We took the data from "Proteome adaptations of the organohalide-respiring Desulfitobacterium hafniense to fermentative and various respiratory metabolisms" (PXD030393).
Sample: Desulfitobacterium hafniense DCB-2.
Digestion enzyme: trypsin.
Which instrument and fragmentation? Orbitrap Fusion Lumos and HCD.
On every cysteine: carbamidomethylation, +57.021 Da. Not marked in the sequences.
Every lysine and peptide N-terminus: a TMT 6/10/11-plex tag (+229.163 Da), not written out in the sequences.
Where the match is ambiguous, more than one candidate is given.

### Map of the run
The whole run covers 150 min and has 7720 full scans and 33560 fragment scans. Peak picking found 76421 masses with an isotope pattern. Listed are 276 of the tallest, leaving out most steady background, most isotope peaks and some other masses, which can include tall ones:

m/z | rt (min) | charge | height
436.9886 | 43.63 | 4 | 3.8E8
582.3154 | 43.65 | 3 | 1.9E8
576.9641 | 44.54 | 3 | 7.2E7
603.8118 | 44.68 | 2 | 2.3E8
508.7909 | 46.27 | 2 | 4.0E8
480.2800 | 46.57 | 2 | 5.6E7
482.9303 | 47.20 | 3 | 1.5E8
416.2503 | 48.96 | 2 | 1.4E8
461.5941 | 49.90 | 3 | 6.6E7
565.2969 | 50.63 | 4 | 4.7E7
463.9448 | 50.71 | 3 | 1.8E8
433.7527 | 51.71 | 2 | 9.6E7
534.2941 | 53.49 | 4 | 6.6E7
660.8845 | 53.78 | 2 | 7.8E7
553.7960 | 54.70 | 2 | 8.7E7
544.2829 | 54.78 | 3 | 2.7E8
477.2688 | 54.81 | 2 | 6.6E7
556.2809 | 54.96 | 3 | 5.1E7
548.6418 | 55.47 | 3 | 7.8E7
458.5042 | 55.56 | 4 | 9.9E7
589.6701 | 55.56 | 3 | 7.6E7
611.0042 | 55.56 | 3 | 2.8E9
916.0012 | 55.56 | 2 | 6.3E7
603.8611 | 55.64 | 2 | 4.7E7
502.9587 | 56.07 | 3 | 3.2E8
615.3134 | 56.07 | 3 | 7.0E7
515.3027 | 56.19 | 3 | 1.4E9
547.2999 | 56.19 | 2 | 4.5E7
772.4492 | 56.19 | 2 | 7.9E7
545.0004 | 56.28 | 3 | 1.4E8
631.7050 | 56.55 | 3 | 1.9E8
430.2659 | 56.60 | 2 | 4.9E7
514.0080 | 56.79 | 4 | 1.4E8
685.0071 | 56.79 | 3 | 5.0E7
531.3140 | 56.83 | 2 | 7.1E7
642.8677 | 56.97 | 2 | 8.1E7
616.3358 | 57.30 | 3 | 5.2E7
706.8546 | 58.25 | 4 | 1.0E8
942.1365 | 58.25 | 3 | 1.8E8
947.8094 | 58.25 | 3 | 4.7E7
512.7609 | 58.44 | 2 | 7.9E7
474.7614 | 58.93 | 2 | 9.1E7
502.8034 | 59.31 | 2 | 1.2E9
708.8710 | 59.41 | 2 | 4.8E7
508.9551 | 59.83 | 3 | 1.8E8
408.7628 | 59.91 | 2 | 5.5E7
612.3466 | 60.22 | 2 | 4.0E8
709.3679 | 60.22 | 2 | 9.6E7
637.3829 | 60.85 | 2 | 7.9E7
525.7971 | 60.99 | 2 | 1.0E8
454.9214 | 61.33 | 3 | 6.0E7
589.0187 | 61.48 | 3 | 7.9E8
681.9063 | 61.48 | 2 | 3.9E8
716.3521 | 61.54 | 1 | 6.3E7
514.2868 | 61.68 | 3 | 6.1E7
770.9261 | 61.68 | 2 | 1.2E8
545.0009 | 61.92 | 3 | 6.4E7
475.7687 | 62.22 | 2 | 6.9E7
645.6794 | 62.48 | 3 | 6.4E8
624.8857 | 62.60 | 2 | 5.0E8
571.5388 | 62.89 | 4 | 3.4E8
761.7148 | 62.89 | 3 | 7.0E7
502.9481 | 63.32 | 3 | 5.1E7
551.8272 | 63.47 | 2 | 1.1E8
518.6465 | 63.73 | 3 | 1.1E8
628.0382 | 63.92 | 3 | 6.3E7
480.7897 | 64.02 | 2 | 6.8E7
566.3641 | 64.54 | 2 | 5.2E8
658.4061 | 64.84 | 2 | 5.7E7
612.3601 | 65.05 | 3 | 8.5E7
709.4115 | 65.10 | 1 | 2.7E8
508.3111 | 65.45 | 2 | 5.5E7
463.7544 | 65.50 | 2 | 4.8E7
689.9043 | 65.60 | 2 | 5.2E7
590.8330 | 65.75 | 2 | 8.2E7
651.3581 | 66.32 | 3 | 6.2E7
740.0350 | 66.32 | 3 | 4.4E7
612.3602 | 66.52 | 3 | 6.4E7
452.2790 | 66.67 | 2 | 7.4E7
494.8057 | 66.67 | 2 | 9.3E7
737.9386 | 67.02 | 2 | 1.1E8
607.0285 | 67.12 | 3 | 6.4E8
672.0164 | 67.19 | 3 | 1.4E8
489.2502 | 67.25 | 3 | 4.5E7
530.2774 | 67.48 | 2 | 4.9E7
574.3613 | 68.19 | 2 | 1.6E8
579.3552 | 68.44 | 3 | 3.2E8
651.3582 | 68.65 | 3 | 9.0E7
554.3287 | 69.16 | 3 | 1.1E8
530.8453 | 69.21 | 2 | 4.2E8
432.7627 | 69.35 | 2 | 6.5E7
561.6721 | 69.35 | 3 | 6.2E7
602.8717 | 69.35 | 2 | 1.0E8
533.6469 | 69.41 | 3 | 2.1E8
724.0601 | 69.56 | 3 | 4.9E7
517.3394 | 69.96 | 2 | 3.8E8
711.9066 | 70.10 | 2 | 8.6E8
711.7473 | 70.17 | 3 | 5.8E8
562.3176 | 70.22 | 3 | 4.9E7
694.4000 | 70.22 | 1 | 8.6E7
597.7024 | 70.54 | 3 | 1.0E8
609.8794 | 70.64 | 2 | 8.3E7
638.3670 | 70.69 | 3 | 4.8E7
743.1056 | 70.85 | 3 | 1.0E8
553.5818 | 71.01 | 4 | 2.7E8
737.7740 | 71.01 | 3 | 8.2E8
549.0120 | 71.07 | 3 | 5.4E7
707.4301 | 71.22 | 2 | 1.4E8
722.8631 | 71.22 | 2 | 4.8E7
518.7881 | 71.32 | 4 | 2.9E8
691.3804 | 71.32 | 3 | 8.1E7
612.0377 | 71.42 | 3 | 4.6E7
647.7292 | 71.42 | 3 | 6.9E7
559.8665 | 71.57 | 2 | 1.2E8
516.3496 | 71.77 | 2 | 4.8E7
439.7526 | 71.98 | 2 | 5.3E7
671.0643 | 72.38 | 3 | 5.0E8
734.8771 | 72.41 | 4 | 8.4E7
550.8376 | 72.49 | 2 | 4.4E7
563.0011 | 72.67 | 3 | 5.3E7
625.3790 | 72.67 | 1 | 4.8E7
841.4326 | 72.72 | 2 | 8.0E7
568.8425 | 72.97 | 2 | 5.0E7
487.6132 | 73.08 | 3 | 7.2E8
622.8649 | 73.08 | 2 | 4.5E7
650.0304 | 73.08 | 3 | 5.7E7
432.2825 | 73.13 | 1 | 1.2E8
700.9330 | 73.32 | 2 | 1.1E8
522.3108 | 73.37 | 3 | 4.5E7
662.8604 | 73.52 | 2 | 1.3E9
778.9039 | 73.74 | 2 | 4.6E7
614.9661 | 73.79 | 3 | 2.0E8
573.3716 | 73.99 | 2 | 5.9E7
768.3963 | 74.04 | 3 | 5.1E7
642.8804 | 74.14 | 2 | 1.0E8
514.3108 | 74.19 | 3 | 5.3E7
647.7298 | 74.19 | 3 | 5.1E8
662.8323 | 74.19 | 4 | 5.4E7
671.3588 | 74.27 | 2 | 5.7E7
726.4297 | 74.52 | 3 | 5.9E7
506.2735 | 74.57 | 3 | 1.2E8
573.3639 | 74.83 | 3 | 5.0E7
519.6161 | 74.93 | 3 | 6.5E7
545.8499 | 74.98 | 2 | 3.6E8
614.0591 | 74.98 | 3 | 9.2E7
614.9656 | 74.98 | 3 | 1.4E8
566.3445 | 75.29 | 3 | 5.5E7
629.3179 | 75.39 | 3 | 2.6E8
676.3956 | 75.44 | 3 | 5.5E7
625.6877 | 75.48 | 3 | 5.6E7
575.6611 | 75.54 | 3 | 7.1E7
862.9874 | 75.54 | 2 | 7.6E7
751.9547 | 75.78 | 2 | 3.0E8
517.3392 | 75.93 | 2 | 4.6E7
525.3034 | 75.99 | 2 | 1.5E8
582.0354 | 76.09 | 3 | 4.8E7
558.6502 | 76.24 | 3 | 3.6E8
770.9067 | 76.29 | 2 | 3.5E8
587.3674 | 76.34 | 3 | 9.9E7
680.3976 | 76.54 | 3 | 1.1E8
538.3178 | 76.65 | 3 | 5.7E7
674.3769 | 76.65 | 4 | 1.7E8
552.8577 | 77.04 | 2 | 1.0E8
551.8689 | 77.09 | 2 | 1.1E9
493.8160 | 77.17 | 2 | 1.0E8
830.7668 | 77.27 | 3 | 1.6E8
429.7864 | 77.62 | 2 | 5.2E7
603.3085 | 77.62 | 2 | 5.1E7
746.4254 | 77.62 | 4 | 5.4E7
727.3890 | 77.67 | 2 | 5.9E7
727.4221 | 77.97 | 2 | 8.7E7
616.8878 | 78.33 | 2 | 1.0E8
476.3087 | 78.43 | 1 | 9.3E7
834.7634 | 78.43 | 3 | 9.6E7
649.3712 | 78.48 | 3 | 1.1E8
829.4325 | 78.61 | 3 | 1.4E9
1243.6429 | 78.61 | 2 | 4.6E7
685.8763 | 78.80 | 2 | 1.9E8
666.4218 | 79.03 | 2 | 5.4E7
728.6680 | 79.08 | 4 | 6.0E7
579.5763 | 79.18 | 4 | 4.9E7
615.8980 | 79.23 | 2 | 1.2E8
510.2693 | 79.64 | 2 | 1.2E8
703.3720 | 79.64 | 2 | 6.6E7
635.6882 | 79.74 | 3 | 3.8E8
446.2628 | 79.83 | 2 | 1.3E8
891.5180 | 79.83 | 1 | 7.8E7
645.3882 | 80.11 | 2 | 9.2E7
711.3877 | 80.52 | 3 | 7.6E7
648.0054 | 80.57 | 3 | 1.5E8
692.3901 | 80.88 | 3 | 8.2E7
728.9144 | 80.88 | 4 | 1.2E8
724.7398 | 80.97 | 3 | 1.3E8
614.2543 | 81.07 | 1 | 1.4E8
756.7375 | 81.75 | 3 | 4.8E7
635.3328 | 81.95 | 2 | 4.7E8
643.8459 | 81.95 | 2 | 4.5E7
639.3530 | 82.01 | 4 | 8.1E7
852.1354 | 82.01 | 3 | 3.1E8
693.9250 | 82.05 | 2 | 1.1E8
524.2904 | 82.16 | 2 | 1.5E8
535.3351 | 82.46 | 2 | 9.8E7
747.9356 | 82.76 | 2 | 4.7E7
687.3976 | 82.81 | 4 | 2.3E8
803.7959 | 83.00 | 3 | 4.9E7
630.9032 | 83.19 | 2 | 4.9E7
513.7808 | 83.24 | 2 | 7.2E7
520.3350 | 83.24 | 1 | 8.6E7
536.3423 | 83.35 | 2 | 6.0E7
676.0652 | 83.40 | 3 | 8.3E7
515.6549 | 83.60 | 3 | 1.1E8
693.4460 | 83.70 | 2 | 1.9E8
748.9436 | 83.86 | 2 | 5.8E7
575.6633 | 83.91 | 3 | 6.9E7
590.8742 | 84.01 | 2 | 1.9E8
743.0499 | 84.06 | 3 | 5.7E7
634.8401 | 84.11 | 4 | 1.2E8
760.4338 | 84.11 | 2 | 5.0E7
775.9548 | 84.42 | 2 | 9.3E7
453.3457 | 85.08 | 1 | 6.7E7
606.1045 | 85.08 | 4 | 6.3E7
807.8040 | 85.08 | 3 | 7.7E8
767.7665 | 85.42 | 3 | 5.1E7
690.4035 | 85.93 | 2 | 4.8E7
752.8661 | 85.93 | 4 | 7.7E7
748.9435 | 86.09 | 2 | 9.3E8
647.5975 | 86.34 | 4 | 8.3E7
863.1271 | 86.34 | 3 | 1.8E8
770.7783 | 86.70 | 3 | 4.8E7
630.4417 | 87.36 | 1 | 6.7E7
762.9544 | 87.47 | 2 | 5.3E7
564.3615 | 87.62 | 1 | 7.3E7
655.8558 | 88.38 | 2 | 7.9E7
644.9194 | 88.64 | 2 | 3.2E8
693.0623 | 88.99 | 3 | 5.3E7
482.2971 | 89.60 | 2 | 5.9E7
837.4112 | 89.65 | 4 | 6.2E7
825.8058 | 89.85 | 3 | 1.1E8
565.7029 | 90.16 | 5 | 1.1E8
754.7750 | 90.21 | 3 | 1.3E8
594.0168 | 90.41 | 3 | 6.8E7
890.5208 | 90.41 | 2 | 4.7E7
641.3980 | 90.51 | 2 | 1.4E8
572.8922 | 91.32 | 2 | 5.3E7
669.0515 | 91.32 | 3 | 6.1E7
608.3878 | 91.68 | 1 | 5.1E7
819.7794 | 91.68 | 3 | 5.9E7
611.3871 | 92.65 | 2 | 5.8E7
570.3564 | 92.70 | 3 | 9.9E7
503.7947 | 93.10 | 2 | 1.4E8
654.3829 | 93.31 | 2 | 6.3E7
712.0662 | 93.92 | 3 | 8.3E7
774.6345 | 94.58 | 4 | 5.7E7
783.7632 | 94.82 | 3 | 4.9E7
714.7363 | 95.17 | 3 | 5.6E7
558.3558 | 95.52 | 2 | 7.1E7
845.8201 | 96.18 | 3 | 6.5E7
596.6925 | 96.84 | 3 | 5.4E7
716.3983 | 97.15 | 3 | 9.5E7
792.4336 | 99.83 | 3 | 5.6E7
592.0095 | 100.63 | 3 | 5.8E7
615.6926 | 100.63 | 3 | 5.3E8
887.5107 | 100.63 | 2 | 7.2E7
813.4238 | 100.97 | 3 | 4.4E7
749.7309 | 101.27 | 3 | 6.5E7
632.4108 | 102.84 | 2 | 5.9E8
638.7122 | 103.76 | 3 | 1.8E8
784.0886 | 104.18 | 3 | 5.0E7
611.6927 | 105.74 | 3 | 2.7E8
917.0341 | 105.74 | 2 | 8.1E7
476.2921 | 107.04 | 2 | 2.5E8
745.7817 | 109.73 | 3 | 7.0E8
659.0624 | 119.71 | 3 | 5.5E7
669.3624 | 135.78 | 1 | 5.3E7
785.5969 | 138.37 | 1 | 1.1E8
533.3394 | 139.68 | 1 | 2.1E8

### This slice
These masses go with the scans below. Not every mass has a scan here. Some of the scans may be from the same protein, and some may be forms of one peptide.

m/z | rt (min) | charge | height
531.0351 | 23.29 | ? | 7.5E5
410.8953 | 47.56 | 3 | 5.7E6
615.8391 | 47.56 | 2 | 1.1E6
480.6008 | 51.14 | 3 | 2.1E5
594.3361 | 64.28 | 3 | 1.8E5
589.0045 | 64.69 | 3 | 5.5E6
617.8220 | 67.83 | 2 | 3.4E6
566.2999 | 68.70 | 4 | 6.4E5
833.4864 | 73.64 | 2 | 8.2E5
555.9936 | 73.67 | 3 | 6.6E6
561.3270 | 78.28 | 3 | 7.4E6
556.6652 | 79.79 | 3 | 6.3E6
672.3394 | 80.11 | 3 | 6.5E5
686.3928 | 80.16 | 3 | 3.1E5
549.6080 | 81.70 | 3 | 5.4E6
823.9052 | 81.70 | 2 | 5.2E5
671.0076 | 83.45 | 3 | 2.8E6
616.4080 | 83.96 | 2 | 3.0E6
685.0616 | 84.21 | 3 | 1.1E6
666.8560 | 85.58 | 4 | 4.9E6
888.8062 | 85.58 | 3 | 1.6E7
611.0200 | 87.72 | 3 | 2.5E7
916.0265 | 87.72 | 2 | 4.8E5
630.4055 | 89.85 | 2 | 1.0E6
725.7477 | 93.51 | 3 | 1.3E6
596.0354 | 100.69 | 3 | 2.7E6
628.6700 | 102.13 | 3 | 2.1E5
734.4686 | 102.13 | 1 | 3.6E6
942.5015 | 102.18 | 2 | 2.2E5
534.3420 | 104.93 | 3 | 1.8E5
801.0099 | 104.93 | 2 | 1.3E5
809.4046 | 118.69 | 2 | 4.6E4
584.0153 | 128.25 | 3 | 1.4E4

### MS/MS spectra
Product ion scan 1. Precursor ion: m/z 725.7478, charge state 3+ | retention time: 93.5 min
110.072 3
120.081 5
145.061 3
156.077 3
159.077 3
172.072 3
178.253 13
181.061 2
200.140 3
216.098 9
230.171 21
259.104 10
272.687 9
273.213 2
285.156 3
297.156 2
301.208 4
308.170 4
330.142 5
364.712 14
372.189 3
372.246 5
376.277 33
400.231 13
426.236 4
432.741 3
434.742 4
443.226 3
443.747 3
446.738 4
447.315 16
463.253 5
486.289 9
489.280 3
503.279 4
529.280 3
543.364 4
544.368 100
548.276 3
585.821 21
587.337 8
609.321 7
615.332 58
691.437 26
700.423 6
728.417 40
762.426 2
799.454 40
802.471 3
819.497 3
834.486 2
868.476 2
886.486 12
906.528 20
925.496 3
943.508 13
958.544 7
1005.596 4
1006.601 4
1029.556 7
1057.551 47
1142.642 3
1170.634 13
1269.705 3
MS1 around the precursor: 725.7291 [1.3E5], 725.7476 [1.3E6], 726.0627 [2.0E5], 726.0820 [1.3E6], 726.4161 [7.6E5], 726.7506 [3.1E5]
Fragment matches:
ion	m/z
imm. F	120.081
int SG	145.061
int AS	159.077
int GN	172.072
int SQ	216.098
intact tag	230.171
int SGN	259.104
y3++	272.687
a1	273.213
int GNL	285.156
b1	301.208
int ASGN	330.142
int SGNL	372.189
b2	372.246
y1	376.277
y2	447.315
b3	486.289
y3	544.368
a4	587.337
b4	615.332
y4	691.437
a5	700.423
b5	728.417
b6	799.454
y5-NH3	802.471
y5	819.497
b7-H2O	868.476
b7	886.486
y6	906.528
b8-H2O	925.496
b8	943.508
y7	1005.596
y7 iso1	1006.601
a9	1029.556
b9	1057.551
a10	1142.642
b10	1170.634
b11	1269.705
Proposed sequence: AANEIASGNLVSQFPAK, 99%
Protein: Methyl-accepting chemotaxis sensory transducer (Dhaf_3774, B8FRN0)

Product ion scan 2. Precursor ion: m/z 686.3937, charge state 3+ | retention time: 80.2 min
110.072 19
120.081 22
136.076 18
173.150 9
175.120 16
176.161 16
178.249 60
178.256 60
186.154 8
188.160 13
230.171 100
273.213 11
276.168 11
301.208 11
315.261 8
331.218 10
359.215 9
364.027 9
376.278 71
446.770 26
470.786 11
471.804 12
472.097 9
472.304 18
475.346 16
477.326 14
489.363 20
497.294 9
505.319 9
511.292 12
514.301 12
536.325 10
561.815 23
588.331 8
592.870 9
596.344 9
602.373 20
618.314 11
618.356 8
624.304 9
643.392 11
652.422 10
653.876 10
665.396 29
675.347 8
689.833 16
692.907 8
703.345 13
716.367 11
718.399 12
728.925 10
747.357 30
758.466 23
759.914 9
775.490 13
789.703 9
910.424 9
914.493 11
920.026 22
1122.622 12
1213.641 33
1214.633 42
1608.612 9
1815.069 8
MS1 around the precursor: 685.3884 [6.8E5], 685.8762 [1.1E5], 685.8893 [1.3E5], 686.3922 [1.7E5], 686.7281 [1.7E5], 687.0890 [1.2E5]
Fragment matches:
ion	m/z
intact tag	230.171
y1	376.278
b3++	446.770
y2	475.346
b4++	511.292
b5++	561.815
b6++	618.356
b7++	653.876
b8++	718.399
y5-CH4SO	758.466
b5	1122.622
Proposed sequence: KW[+3.9949]DETIAEM[+15.9949]VK, 90%
Protein: Uncharacterized protein (Dhaf_0623, B8FV43)

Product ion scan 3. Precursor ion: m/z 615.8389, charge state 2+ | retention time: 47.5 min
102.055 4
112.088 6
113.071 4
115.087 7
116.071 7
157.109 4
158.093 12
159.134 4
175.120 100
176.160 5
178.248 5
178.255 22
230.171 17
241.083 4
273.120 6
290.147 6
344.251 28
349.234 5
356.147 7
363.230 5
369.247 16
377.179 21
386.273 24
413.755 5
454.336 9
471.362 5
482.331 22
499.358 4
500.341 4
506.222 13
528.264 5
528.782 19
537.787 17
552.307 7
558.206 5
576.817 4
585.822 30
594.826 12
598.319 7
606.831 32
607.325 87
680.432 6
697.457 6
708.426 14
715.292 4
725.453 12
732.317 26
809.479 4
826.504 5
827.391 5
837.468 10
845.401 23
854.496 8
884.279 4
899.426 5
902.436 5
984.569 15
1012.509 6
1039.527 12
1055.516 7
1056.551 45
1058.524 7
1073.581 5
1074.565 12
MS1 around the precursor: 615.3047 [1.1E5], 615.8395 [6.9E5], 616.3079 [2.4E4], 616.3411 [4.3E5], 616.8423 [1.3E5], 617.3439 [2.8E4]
Fragment matches:
ion	m/z
imm. E	102.055
imm. R-NH3	112.088
y1-H2O	157.109
y1-NH3	158.093
y1	175.120
intact tag	230.171
y2-NH3	273.120
y2	290.147
int PEE	356.147
b4++	363.230
y3	377.179
b1	386.273
a2	471.362
b2-NH3	482.331
b2	499.358
y4	506.222
b7++	528.782
int PEESD	558.206
prec-H2O++	606.831
prec-NH3++	607.325
a4	697.457
b4-NH3	708.426
y6-NH3	715.292
b4	725.453
y6	732.317
a5	826.504
y7-H2O	827.391
b5-NH3	837.468
y7	845.401
b5	854.496
b7-NH3	1039.527
b7	1056.551
Proposed sequence: RLPEESDR, 99%
Protein: ATPase (Dhaf_4874, B8G0D2)

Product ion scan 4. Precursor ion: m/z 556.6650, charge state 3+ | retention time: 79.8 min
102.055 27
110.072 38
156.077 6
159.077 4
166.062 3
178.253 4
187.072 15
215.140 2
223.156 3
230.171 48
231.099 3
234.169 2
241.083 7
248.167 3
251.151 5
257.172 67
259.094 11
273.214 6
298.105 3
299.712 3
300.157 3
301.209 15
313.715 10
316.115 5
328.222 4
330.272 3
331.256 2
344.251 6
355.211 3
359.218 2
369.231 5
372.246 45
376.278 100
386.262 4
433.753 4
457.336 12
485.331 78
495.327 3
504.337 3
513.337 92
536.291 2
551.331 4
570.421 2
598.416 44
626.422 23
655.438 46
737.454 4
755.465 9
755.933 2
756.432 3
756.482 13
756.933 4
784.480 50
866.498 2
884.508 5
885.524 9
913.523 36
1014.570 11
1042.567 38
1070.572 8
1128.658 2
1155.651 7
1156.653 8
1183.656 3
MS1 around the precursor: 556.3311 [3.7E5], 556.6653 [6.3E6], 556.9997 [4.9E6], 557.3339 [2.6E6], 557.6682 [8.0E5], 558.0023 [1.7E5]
Fragment matches:
ion	m/z
imm. E	102.055
imm. H	110.072
int GE-CO	159.077
int GE	187.072
int LH-CO	223.156
intact tag	230.171
int EE-CO	231.099
int EE-H2O	241.083
int LH	251.151
y2++	257.172
int EE	259.094
a1	273.214
int GEE-H2O	298.105
int LGE	300.157
b1	301.209
y3++	313.715
int GEE	316.115
a2	344.251
y4-H2O++	369.231
b2	372.246
y1	376.278
y5-H2O++	433.753
a3	457.336
b3	485.331
y2-H2O	495.327
y2	513.337
a4	570.421
b4	598.416
y3	626.422
b5	655.438
y4-H2O	737.454
y4	755.465
a6	756.482
b6	784.480
y5-H2O	866.498
y5	884.508
a7	885.524
b7	913.523
a8	1014.570
b8	1042.567
y7	1070.572
b9	1155.651
b9 iso1	1156.653
y8	1183.656
Proposed sequence: AAILGEEELHK, 99%
Protein: Histidine--tRNA ligase (hisS, B8FQR7)

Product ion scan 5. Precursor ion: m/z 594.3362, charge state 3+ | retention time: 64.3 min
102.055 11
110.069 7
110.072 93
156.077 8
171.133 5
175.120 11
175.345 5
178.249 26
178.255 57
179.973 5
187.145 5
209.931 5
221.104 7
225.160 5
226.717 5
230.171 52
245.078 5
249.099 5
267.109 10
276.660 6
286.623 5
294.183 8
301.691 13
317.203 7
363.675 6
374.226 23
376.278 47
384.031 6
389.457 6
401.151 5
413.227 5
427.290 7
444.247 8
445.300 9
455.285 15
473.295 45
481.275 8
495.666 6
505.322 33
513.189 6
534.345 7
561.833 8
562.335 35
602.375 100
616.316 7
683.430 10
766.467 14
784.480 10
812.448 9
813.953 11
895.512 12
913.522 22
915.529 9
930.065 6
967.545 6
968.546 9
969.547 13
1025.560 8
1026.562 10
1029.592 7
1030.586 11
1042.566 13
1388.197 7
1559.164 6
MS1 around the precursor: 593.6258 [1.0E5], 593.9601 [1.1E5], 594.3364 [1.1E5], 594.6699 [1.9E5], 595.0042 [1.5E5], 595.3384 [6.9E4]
Fragment matches: no assignments
Proposed sequence: none found

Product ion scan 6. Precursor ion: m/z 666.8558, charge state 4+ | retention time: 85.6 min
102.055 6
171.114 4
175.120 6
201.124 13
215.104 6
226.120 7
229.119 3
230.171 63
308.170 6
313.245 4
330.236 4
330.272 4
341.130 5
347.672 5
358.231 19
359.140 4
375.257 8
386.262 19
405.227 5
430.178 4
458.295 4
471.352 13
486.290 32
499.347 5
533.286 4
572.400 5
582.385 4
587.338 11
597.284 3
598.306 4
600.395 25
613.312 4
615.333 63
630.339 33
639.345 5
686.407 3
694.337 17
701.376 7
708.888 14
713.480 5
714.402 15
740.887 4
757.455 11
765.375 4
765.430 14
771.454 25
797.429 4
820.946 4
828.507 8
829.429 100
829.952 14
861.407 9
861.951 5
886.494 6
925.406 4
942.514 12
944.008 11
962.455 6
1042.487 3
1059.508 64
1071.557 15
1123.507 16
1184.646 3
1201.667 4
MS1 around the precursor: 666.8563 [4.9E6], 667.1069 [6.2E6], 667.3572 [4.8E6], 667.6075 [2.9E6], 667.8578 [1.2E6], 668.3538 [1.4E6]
Fragment matches:
ion	m/z
imm. E	102.055
y1	175.120
int EV-CO	201.124
int VD	215.104
int PQ	226.120
int EV	229.119
intact tag	230.171
a1	330.236
int PTC-H2O	341.130
y5++	347.672
b1	358.231
int PTC	359.140
y3-CH4SO	405.227
int PTCA	430.178
a2	458.295
int LK	471.352
b2	486.290
y4-CH4SO	533.286
int ELK-H2O	582.385
a3	587.338
y4	597.284
b3-NH3	598.306
int ELK	600.395
b3	615.333
y5-CH4SO	630.339
a4	686.407
y5	694.337
y6-CH4SO	701.376
y10-CH4SO++	708.888
int IELK	713.480
b4	714.402
y10++	740.887
y6	765.375
y11-CH4SO++	765.430
b9++	771.454
y11++	797.429
b5	829.429
y12-CH4SO++	829.952
y7-CH4SO	861.407
y12++	861.951
y7	925.406
b6	942.514
y8-CH4SO	962.455
y9-CH4SO	1059.508
b7	1071.557
y9	1123.507
b8	1184.646
Proposed sequence: QQEVDIELKPTCAPQFM[+15.9949]R, 99%
Protein: Radical SAM domain protein (Dhaf_3350, B8G2L8)

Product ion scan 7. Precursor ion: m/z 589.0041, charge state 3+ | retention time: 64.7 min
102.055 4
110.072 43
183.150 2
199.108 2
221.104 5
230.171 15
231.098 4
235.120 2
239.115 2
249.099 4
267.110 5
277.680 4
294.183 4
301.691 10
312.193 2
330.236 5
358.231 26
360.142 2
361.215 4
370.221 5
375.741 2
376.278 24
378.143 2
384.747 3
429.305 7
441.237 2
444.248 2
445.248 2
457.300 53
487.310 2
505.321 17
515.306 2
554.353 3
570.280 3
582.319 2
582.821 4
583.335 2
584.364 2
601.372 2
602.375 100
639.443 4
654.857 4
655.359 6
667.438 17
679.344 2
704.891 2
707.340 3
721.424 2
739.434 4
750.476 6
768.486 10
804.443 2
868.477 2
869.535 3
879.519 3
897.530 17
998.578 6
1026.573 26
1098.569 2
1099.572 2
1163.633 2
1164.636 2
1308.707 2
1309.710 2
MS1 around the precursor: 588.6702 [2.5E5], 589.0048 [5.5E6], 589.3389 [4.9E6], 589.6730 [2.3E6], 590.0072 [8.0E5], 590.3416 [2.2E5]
Fragment matches:
ion	m/z
imm. E	102.055
imm. H	110.072
intact tag	230.171
int TE	231.098
int HP	235.120
int EH-CO	239.115
int EH-H2O	249.099
int EH	267.110
int PIT-H2O	294.183
y3++	301.691
int PIT	312.193
a1	330.236
b1	358.231
int TEE	360.142
y4-H2O++	361.215
y4++	370.221
y1	376.278
a2	429.305
int PITE	441.237
b2	457.300
y2-H2O	487.310
y2	505.321
b3	554.353
int PITEE	570.280
b8++	582.319
prec-NH3+++	583.335
y3-H2O	584.364
y3	602.375
a4	639.443
y9++	654.857
b4	667.438
int PITEEH	707.340
y4-H2O	721.424
y4	739.434
b5-H2O	750.476
b5	768.486
y5	868.477
a6	869.535
b6-H2O	879.519
b6	897.530
a7	998.578
b7	1026.573
y7	1098.569
y7 iso1	1099.572
b8	1163.633
b8 iso1	1164.636
y9	1308.707
y9 iso1	1309.710
Proposed sequence: QVPITEEHPEK, 99%
Protein: ATPase (Dhaf_4501, B8FWK4)

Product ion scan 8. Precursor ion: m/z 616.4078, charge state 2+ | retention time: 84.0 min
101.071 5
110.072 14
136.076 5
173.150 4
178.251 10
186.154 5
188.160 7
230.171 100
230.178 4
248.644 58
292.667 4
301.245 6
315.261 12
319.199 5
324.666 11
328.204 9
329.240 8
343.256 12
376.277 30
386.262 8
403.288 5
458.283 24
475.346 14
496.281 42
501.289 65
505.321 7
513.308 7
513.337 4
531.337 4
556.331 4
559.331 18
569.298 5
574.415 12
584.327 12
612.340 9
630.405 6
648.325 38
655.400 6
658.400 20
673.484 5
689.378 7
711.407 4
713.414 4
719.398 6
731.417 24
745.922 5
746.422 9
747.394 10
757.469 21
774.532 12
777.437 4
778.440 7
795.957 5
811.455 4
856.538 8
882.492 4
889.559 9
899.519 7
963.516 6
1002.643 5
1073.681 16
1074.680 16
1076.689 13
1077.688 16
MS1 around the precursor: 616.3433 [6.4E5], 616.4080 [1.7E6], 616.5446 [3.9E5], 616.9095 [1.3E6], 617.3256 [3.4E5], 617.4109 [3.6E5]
Fragment matches:
ion	m/z
intact tag	230.171
a1	315.261
b1	343.256
y1	376.277
b2	458.283
y2	475.346
a3	531.337
b3	559.331
y3	574.415
a4	630.405
b4	658.400
y4	673.484
b5	757.469
y5	774.532
b6	856.538
y6	889.559
Proposed sequence: IDTVVVK, 99%
Protein: Methyl-accepting chemotaxis sensory transducer (Dhaf_3774, B8FRN0)

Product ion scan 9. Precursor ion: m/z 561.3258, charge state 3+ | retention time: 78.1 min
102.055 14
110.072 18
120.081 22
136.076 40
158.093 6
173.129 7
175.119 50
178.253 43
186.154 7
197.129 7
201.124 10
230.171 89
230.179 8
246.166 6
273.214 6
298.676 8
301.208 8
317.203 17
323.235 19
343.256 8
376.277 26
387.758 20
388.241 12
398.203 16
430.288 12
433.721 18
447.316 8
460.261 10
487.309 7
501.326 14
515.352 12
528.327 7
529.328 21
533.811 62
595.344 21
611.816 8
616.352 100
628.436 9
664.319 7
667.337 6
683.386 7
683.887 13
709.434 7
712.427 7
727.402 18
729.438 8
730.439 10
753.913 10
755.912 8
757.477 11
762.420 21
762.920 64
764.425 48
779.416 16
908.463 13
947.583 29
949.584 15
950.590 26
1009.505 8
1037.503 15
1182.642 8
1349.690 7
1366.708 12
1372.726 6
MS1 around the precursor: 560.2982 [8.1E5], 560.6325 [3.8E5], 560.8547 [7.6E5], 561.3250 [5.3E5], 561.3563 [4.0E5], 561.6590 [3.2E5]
Fragment matches:
ion	m/z
imm. E	102.055
imm. Y	136.076
y1-NH3	158.093
y1	175.119
intact tag	230.171
b1	317.203
y3++	323.235
y4++	387.758
b2	430.288
b3	501.326
y2-NH3	515.352
y6++	533.811
b4	616.352
y3-NH3	628.436
y9++	683.386
int EELK	729.438
y4-NH3	757.477
b5	779.416
b6	908.463
a7	1009.505
b7	1037.503
Proposed sequence: SLADYEELKR, 99%
Protein: AAA ATPase (Dhaf_1718, B8FPV0)

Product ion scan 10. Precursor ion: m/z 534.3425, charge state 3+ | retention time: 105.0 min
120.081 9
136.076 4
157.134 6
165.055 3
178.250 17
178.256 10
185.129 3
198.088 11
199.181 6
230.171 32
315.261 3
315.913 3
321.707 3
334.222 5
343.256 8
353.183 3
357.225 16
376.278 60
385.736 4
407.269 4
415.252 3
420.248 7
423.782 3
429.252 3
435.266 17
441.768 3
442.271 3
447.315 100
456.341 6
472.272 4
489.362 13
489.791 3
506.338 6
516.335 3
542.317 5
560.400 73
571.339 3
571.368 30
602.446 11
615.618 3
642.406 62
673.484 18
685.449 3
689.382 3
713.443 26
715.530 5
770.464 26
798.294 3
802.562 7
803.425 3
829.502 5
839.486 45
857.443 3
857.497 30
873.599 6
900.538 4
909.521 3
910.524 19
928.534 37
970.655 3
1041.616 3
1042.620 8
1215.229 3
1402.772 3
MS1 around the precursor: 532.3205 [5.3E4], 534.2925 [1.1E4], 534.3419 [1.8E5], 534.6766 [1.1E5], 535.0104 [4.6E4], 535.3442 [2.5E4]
Fragment matches:
ion	m/z
int AI-CO	157.134
int AI	185.129
intact tag	230.171
a1	315.261
b1	343.256
y1	376.278
y2	447.315
b2	456.341
y3	560.400
b3	571.368
b4	642.406
y4	673.484
a5	685.449
b5	713.443
b6	770.464
a7	829.502
b7-H2O	839.486
b7	857.497
a8	900.538
b8-H2O	910.524
b8	928.534
b9	1041.616
Proposed sequence: ILDAAGSAILAK, 99%
Protein: Vitamin B12 dependent methionine synthase activation region (Dhaf_3878, B8FSA6)

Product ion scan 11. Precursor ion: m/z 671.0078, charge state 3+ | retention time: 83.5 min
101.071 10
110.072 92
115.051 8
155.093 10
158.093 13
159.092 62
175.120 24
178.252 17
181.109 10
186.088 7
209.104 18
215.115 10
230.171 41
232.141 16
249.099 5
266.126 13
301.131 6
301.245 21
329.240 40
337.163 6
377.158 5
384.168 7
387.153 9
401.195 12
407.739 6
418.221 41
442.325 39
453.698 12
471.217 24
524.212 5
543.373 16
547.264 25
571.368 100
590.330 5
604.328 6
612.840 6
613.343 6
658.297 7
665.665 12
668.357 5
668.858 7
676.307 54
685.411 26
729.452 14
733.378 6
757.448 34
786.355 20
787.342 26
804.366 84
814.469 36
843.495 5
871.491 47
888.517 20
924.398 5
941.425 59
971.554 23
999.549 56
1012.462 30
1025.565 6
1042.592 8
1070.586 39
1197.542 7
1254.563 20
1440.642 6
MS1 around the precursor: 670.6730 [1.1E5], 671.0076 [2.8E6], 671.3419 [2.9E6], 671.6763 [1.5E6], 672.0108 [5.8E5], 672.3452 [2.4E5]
Fragment matches:
ion	m/z
imm. Q	101.071
imm. H	110.072
int GG	115.051
y1-NH3	158.093
imm. W	159.092
y1	175.120
int AH-CO	181.109
int GQ	186.088
int AH	209.104
y2-NH3	215.115
intact tag	230.171
y2	232.141
int HQ	266.126
int WGG	301.131
a1	301.245
b1	329.240
int QAH	337.163
int QEE	387.153
y3-NH3	401.195
y3	418.221
b2	442.325
y7++	471.217
int HQEE	524.212
a3	543.373
y4	547.264
b3	571.368
b9++	604.328
y5-H2O	658.297
b10++	668.357
b10++ iso1	668.858
y5	676.307
a4	729.452
b4	757.448
y6-H2O	786.355
y6-NH3	787.342
y6	804.366
b5	814.469
a6	843.495
b6	871.491
y7-NH3	924.398
y7	941.425
a7	971.554
b7	999.549
y8	1012.462
a8	1042.592
b8	1070.586
y10	1197.542
y11	1254.563
y12	1440.642
Proposed sequence: VLEWGGQAHQEEWGR, 99%
Protein: Shikimate dehydrogenase (NADP(+)) (aroE, B8FQ94)

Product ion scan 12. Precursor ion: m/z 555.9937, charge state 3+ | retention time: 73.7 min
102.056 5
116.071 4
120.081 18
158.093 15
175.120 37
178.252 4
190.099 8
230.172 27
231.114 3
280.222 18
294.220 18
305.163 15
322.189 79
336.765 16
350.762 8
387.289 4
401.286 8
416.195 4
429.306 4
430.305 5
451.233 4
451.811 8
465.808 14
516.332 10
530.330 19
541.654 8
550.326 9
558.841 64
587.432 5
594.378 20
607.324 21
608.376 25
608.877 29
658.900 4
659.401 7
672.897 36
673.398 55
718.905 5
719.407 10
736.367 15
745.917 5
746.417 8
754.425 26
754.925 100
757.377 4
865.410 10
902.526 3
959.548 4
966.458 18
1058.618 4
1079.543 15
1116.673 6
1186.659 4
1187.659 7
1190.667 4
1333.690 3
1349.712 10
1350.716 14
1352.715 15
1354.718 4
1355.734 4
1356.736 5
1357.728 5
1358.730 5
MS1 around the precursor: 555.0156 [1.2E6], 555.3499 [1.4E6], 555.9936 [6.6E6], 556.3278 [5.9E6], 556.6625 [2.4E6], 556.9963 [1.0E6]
Fragment matches:
ion	m/z
imm. E	102.056
imm. F	120.081
y1-NH3	158.093
y1	175.120
intact tag	230.172
b1++	294.220
y2-NH3	305.163
y2	322.189
b2++	350.762
b3++	401.286
y3	451.233
b4++	465.808
b5++	530.330
b6-NH3++	550.326
b6++	558.841
b1	587.432
y5	607.324
b7++	608.376
b7++ iso1	608.877
b8++	672.897
b8++ iso1	673.398
y6	736.367
y7	865.410
y8	966.458
y9	1079.543
b6	1116.673
Proposed sequence: KITEEGVEFR, 99%
Protein: Queuine tRNA-ribosyltransferase (tgt, B8FQV2)

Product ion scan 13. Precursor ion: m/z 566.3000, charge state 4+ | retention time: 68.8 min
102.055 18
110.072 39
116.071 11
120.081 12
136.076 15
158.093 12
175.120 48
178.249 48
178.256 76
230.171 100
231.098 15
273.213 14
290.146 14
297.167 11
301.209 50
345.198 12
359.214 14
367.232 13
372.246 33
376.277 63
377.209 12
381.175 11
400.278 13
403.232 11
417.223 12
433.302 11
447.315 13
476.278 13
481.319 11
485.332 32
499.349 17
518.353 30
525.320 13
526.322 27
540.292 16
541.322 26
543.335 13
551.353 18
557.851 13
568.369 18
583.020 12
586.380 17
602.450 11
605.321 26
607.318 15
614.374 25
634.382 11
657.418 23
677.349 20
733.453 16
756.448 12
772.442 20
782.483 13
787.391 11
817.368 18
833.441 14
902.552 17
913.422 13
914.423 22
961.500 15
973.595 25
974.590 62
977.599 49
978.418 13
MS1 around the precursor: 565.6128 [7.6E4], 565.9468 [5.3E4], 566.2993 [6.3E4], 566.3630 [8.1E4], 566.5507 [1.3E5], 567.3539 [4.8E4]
Fragment matches:
ion	m/z
imm. E	102.055
imm. H	110.072
y1-NH3	158.093
y1	175.120
intact tag	230.171
a1	273.213
y2	290.146
b1	301.209
b2	372.246
y3	403.232
y7++	417.223
b3	485.332
y4	540.292
b4-H2O	568.369
b4	586.380
b5	657.418
y5	677.349
b6	772.442
y7	833.441
y8	961.500
Proposed sequence: AALTADGETEIQGVHHIDR, 99%
Protein: UDP-N-acetylglucosamine 1-carboxyvinyltransferase (murA, B8FZ31)

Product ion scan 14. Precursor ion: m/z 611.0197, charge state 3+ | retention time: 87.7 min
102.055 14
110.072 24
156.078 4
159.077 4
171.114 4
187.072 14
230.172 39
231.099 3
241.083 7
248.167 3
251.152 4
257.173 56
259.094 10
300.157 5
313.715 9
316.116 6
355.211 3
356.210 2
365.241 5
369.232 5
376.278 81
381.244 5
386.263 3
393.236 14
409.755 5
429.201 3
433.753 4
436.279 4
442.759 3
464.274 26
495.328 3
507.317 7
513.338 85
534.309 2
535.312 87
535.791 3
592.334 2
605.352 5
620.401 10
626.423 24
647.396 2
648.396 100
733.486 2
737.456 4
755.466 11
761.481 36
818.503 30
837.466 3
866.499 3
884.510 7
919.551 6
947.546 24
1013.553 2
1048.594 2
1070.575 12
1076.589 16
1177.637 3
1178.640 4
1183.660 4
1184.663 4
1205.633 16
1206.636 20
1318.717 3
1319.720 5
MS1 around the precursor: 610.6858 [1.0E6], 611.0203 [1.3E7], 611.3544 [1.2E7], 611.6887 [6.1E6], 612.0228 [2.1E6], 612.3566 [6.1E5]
Against scan 4, this peptide measures about 163.06 Da heavier. Shared peaks include that scan's y2, y2++, y3, y3++, y4, y5, y7 and y8. Shifted by that mass: that scan's b1 to 464.274 (b2 here), b2 to 535.312 (b3 here), b3 to 648.396 (b4 here), b4 to 761.481 (b5 here), b5 to 818.503 (b6 here).
Fragment matches:
ion	m/z
imm. E	102.055
imm. H	110.072
int GE-CO	159.077
int LG	171.114
int GE	187.072
intact tag	230.172
int EE-CO	231.099
int EE-H2O	241.083
int LH	251.152
y2++	257.173
int EE	259.094
int LGE	300.157
y3++	313.715
int GEE	316.116
a1	365.241
y4-H2O++	369.232
y1	376.278
b1	393.236
int LGEE	429.201
y5-H2O++	433.753
a2	436.279
y5++	442.759
b2	464.274
y2-H2O	495.328
a3	507.317
y2	513.338
b3	535.312
y7++	535.791
y8++	592.334
a4	620.401
y3	626.423
b4	648.396
a5	733.486
y4-H2O	737.456
y4	755.466
b5	761.481
b6	818.503
y5-H2O	866.499
y5	884.510
a7	919.551
b7	947.546
y6	1013.553
a8	1048.594
y7	1070.575
b8	1076.589
a9	1177.637
a9 iso1	1178.640
y8	1183.660
y8 iso1	1184.663
b9	1205.633
b9 iso1	1206.636
b10	1318.717
Proposed sequence: YAAILGEEELHK, 99%
Protein: Histidine--tRNA ligase (hisS, B8FQR7)

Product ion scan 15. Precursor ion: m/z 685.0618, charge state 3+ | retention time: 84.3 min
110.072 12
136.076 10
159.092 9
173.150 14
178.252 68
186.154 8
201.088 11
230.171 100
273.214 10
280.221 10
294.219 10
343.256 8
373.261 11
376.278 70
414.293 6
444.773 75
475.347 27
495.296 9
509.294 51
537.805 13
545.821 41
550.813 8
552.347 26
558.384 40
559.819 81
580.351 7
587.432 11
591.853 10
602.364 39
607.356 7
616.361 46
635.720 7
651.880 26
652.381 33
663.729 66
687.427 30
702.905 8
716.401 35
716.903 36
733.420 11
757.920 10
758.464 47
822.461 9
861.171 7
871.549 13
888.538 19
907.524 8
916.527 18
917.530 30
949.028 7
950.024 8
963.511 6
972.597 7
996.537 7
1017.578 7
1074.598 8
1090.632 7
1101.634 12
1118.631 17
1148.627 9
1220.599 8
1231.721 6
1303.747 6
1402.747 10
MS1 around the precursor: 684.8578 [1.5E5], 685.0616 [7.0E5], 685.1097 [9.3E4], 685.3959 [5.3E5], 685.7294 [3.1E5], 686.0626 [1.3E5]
Against scan 2, the neutral mass is about 4.00 Da lighter. Recurring here: that scan's y1 and y2. Moved by the same mass, divided by the ion's charge: scan 2's b3++ to 444.773, b4++ to 509.294, b5 to 1118.631, b5++ to 559.819, b6++ to 616.361.
Fragment matches:
ion	m/z
imm. W	159.092
int AE	201.088
intact tag	230.171
b1++	294.219
y1	376.278
b3++	444.773
y2	475.347
b4++	509.294
b5-H2O++	550.813
y3-CH4SO	558.384
b5++	559.819
b1	587.432
b6-H2O++	607.356
b6++	616.361
b7++	651.880
b7++ iso1	652.381
prec-CH4SO+++	663.729
y4-CH4SO	687.427
b8++	716.401
b8++ iso1	716.903
y4-H2O	733.420
y5-CH4SO	758.464
y5	822.461
y6-CH4SO	871.549
b3	888.538
y6-H2O	917.530
y7-CH4SO	972.597
b4	1017.578
a5	1090.632
y8-CH4SO	1101.634
b5	1118.631
b6	1231.721
y10-CH4SO	1402.747
Proposed sequence: KWDETIAEM[+15.9949]VK, 99%
Protein: Uncharacterized protein (Dhaf_0623, B8FV43)

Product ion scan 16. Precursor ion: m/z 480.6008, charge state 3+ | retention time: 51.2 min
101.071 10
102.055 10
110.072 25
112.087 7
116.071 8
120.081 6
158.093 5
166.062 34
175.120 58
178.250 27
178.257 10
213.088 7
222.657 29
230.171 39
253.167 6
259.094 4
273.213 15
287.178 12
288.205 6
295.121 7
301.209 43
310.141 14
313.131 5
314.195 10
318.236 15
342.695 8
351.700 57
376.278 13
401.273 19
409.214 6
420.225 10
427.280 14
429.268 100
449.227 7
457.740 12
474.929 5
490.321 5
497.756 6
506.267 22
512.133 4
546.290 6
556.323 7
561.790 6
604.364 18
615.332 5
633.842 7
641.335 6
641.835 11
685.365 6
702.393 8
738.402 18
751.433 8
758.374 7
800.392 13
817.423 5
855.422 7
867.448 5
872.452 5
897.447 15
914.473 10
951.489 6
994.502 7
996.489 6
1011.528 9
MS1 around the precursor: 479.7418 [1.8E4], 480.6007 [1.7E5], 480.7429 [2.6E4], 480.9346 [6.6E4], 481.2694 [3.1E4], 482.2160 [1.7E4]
Fragment matches:
ion	m/z
imm. Q	101.071
imm. E	102.055
imm. R-NH3	112.087
y1-NH3	158.093
y1	175.120
int PD	213.088
y3++	222.657
intact tag	230.171
int EE	259.094
a1	273.213
y4++	287.178
b1	301.209
int PPD	310.141
y2-NH3	314.195
y5-H2O++	342.695
y5++	351.700
a2	401.273
y6++	409.214
y3-NH3	427.280
b2	429.268
y7-NH3++	449.227
y7++	457.740
prec-NH3+++	474.929
y8-NH3++	497.756
y8++	506.267
y4-NH3	556.323
y5-NH3	685.365
y5	702.393
b5	738.402
y6-NH3	800.392
y6	817.423
b6	867.448
y7-NH3	897.447
y7	914.473
y8-NH3	994.502
b7	996.489
y8	1011.528
Proposed sequence: AQPPDEEIRR, 99%
Protein: Transcriptional regulator, GntR family (Dhaf_3880, B8FSA8)

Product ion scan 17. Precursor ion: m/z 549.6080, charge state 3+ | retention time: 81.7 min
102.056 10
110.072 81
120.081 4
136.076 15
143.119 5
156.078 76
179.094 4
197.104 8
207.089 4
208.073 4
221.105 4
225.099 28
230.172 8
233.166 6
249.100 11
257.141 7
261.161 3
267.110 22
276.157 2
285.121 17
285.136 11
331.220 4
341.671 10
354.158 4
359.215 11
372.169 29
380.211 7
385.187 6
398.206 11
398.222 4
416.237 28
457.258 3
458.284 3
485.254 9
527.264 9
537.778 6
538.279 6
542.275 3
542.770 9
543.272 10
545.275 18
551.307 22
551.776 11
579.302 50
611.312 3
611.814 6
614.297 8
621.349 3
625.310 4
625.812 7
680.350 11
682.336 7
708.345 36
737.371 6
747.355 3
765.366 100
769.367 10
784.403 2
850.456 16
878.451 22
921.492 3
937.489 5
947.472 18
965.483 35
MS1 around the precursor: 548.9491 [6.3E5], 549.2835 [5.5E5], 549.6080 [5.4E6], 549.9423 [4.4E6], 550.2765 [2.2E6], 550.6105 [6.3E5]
Fragment matches:
ion	m/z
imm. E	102.056
imm. H	110.072
imm. F	120.081
imm. Y	136.076
y1	156.078
int SH-CO	197.104
int SH-H2O	207.089
int SH	225.099
intact tag	230.172
int FI-CO	233.166
int HF-CO	257.141
int FI	261.161
y2-H2O	267.110
y2	285.121
int HF	285.136
a1	331.220
y5++	341.671
int SHF-H2O	354.158
b1	359.215
int SHF	372.169
y6++	385.187
y3	398.206
b2-H2O	398.222
b2	416.237
int ISHF	485.254
y4-H2O	527.264
b8-H2O++	542.770
b8-H2O++ iso1	543.272
y4	545.275
a3	551.307
b8++	551.776
b3	579.302
b9++	625.310
a4	680.350
y5	682.336
b4	708.345
b11-H2O++	737.371
b5-H2O	747.355
b5	765.366
y6	769.367
a6	850.456
b6	878.451
a7	937.489
b7-H2O	947.472
b7	965.483
Proposed sequence: EGYEGISHFIEH, 99%
Protein: Peptidase M16 domain protein (Dhaf_3667, B8FQZ7)

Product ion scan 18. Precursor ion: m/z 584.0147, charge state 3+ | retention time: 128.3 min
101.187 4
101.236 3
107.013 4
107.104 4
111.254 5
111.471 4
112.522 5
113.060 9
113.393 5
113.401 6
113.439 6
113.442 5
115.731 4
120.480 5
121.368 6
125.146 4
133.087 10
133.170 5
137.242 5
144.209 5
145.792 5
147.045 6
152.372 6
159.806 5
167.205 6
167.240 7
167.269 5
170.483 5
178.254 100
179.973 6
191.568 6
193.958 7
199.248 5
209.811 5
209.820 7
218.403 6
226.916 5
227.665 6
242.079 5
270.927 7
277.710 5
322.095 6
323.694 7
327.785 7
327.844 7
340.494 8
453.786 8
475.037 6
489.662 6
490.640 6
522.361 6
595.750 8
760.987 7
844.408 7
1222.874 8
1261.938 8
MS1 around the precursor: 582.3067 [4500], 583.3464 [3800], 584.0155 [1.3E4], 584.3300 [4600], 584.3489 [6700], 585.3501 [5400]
Fragment matches: no assignments
Proposed sequence: unknown

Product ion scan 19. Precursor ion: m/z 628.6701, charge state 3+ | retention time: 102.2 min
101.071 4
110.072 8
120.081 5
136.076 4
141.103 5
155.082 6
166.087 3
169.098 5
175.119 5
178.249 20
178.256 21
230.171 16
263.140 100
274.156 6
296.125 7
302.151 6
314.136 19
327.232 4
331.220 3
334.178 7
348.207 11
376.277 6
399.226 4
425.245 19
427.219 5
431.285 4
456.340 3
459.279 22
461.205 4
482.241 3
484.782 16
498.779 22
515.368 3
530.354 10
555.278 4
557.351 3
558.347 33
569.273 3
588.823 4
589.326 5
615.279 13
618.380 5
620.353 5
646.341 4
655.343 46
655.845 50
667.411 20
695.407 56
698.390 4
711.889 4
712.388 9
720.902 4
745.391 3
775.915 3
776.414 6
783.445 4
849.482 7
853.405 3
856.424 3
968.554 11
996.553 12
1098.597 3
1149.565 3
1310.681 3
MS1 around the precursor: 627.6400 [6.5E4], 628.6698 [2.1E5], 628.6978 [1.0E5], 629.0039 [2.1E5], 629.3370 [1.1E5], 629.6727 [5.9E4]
Fragment matches:
ion	m/z
imm. Q	101.071
imm. H	110.072
imm. F	120.081
int AP-CO	141.103
int PG	155.082
y1	166.087
int AP	169.098
intact tag	230.171
y2	263.140
int PTD-H2O	296.125
int PGF	302.151
int PTD	314.136
b1	331.220
y3	334.178
b4++	348.207
b6++	425.245
int PTDL	427.219
a2	431.285
b2	459.279
int FPTD	461.205
b7++	498.779
a3	530.354
int PTDLQ	555.278
b3	558.347
b9-H2O++	588.823
b9-H2O++ iso1	589.326
int PGFPTD	615.279
b10-H2O++	646.341
b10++	655.343
b10++ iso1	655.845
a4	667.411
b4	695.407
b11++	711.889
b12++	775.915
b6	849.482
a7	968.554
b7	996.553
Proposed sequence: TQVHPGFPTDLQAPF, 99%
Protein: UDP-N-acetylglucosamine 1-carboxyvinyltransferase (murA, B8FZ31)

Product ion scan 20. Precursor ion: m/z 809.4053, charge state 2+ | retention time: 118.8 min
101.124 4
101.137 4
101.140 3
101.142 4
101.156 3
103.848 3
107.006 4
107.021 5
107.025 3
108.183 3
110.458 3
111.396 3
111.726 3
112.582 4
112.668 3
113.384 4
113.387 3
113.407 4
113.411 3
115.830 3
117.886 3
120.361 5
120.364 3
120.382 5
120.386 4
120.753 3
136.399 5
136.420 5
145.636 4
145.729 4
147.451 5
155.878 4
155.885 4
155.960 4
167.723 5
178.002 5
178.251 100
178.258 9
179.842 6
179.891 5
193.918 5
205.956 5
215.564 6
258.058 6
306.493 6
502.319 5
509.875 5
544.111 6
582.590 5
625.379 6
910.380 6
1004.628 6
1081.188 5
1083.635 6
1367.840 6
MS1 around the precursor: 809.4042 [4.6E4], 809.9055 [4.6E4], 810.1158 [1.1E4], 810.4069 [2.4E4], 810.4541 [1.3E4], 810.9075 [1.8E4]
Fragment matches: no assignments
Proposed sequence: unidentified

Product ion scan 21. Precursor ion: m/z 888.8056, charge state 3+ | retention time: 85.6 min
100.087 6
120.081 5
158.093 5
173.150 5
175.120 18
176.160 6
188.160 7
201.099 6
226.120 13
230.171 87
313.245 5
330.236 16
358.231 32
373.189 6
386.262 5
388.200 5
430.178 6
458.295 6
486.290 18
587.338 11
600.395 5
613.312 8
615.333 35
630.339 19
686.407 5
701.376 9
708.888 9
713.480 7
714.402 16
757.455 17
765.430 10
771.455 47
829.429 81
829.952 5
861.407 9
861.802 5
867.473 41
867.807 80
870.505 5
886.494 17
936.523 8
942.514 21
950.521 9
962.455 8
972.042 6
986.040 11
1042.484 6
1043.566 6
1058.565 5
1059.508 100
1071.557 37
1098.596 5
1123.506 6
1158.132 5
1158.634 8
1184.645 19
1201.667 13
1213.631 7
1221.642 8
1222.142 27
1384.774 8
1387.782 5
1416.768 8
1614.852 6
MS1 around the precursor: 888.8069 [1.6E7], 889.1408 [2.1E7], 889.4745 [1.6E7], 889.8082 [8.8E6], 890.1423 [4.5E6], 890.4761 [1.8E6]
The same neutral mass as scan 6, in a different charge state and at about the same time. Shared peaks include that scan's b4, b5, b6, b7, b8, b9++, y1 and y9.
Fragment matches:
ion	m/z
imm. F	120.081
y1-NH3	158.093
y1	175.120
intact tag	230.171
a1	330.236
b1	358.231
int PQF	373.189
int PTCA	430.178
a2	458.295
b2	486.290
a3	587.338
int ELK	600.395
b3	615.333
y5-CH4SO	630.339
a4	686.407
y6-CH4SO	701.376
int IELK	713.480
b4	714.402
b9++	771.455
b5	829.429
y7-CH4SO	861.407
prec-CH4SO+++	867.473
prec-CH4SO+++ iso1	867.807
b11++	870.505
b6	942.514
b12++	950.521
y8-CH4SO	962.455
b13++	986.040
a7	1043.566
y9-CH4SO	1059.508
b7	1071.557
b15++	1098.596
y9	1123.506
b8	1184.645
y10-CH4SO	1416.768
Proposed sequence: QQEVDIELKPTCAPQFM[+15.9949]R, 99%
Protein: Radical SAM domain protein (Dhaf_3350, B8G2L8)

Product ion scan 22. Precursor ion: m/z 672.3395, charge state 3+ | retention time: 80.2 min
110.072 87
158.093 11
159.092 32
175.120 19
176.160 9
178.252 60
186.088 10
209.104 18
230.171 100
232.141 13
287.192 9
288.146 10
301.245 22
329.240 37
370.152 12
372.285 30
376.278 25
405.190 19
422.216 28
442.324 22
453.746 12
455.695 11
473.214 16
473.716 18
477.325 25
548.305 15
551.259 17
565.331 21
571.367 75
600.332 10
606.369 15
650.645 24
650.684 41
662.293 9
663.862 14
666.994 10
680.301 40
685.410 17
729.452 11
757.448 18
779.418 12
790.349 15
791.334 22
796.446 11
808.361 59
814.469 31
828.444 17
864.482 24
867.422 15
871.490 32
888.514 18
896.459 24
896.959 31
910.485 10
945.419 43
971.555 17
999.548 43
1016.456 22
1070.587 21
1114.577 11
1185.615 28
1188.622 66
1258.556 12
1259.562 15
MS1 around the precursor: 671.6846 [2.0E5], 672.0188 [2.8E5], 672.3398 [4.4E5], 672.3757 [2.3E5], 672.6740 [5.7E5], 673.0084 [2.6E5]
Compared with scan 11, the neutral mass is about 4.00 Da heavier. Recurring here: scan 11's b3, b4, b5, b6, b7, b8, y1 and y2. Moved by the same mass: scan 11's y3 to 422.216, y4 to 551.259, y5 to 680.301, y6 to 808.361, y7 to 945.419.
Fragment matches:
ion	m/z
imm. H	110.072
y1-NH3	158.093
imm. W	159.092
y1	175.120
int GQ	186.088
int AH	209.104
intact tag	230.171
y2	232.141
a1	301.245
b1	329.240
y3-NH3	405.190
y3	422.216
b2	442.324
y7++	473.214
y7++ iso1	473.716
y4	551.259
b3	571.367
y5-H2O	662.293
y5	680.301
a4	729.452
b4	757.448
y6-H2O	790.349
y6-NH3	791.334
y6	808.361
b5	814.469
b6	871.490
y7	945.419
a7	971.555
b7	999.548
y8	1016.456
b8	1070.587
y11	1258.556
y11 iso1	1259.562
Proposed sequence: VLEWGGQAHQEEW[+3.9949]GR, 90%
Protein: Shikimate dehydrogenase (NADP(+)) (aroE, B8FQ94)

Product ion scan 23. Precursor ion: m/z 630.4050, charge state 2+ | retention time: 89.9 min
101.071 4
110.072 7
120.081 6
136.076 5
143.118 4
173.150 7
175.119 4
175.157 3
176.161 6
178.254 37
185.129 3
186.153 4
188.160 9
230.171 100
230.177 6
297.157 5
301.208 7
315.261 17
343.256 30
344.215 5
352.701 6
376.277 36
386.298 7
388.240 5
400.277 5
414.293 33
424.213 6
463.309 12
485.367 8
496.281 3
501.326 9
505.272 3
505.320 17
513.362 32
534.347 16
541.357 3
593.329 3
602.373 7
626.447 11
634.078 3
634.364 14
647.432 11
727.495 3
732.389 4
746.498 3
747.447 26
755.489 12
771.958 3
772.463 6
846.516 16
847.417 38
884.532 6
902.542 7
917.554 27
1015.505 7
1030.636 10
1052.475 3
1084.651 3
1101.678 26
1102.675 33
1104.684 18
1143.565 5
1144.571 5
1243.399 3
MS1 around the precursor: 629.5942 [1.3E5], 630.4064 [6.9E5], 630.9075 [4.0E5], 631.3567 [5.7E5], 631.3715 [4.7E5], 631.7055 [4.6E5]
Fragment matches:
ion	m/z
intact tag	230.171
a1	315.261
b1	343.256
y1	376.277
a2	386.298
b2	414.293
a3	485.367
y2	505.320
b3	513.362
b4	626.447
y3	634.364
a5	727.495
y4	747.447
b5	755.489
y5	846.516
b6	884.532
y6	917.554
Proposed sequence: LAVLEEK, 95%
Protein: Glutamine--fructose-6-phosphate aminotransferase [isomerizing] (glmS, B8FX13)

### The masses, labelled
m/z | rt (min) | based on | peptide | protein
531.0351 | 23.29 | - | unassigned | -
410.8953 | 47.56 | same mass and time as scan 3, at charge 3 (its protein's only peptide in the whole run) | RLPEESDR | ATPase (B8G0D2) (rests on one peptide)
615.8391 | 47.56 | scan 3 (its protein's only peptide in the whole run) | RLPEESDR | ATPase (B8G0D2) (rests on one peptide)
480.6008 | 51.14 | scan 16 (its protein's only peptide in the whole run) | AQPPDEEIRR | Transcriptional regulator, GntR family (B8FSA8) (rests on one peptide)
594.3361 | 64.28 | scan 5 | unassigned | -
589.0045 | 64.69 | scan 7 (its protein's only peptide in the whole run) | QVPITEEHPEK | ATPase (B8FWK4) (rests on one peptide)
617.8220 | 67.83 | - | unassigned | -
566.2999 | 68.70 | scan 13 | AALTADGETEIQGVHHIDR | murA
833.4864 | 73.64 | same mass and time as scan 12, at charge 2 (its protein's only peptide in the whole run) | KITEEGVEFR | tgt (rests on one peptide)
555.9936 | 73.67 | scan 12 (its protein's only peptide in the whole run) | KITEEGVEFR | tgt (rests on one peptide)
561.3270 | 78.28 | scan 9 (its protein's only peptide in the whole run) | SLADYEELKR | AAA ATPase (B8FPV0) (rests on one peptide)
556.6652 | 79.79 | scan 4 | AAILGEEELHK | hisS
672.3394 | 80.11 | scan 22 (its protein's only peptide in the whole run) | VLEWGGQAHQEEW[+3.9949]GR | aroE (rests on one peptide)
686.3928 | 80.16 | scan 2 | KW[+3.9949]DETIAEM[+15.9949]VK | Uncharacterized protein (B8FV43)
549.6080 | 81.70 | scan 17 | EGYEGISHFIEH | Peptidase M16 domain protein (B8FQZ7)
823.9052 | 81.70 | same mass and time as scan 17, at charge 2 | EGYEGISHFIEH | Peptidase M16 domain protein (B8FQZ7)
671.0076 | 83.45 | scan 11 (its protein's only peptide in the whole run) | VLEWGGQAHQEEWGR | aroE (rests on one peptide)
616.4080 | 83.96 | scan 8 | IDTVVVK | Methyl-accepting chemotaxis sensory transducer (B8FRN0)
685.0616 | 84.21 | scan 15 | KWDETIAEM[+15.9949]VK | Uncharacterized protein (B8FV43)
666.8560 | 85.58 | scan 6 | QQEVDIELKPTCAPQFM[+15.9949]R | Radical SAM domain protein (B8G2L8)
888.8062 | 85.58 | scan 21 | QQEVDIELKPTCAPQFM[+15.9949]R | Radical SAM domain protein (B8G2L8)
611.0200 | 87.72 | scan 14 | YAAILGEEELHK | hisS
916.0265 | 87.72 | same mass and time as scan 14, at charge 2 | YAAILGEEELHK | hisS
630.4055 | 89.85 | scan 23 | LAVLEEK | glmS
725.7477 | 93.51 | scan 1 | AANEIASGNLVSQFPAK | Methyl-accepting chemotaxis sensory transducer (B8FRN0)
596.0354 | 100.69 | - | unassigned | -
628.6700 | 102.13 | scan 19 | TQVHPGFPTDLQAPF | murA
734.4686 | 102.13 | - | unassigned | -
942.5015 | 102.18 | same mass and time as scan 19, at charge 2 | TQVHPGFPTDLQAPF | murA
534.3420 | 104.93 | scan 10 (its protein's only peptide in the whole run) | ILDAAGSAILAK | Vitamin B12 dependent methionine synthase activation region (B8FSA6) (rests on one peptide)
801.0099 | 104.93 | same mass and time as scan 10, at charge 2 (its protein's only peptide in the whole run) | ILDAAGSAILAK | Vitamin B12 dependent methionine synthase activation region (B8FSA6) (rests on one peptide)
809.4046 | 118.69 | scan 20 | unassigned | -
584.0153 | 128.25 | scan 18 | unassigned | -

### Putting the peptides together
- Scans 1 and 8: 2 peptides of Methyl-accepting chemotaxis sensory transducer (Dhaf_3774, B8FRN0). These scans cover residues 225-241 and 358-364 of its 574 residues.
- Scans 4 and 14: 2 peptides of Histidine--tRNA ligase (hisS, B8FQR7). These scans cover residues 379-390 of its 424 residues.
- Scans 13 and 19: 2 peptides of UDP-N-acetylglucosamine 1-carboxyvinyltransferase (murA, B8FZ31). These scans cover residues 295-309 and 378-396 of its 416 residues.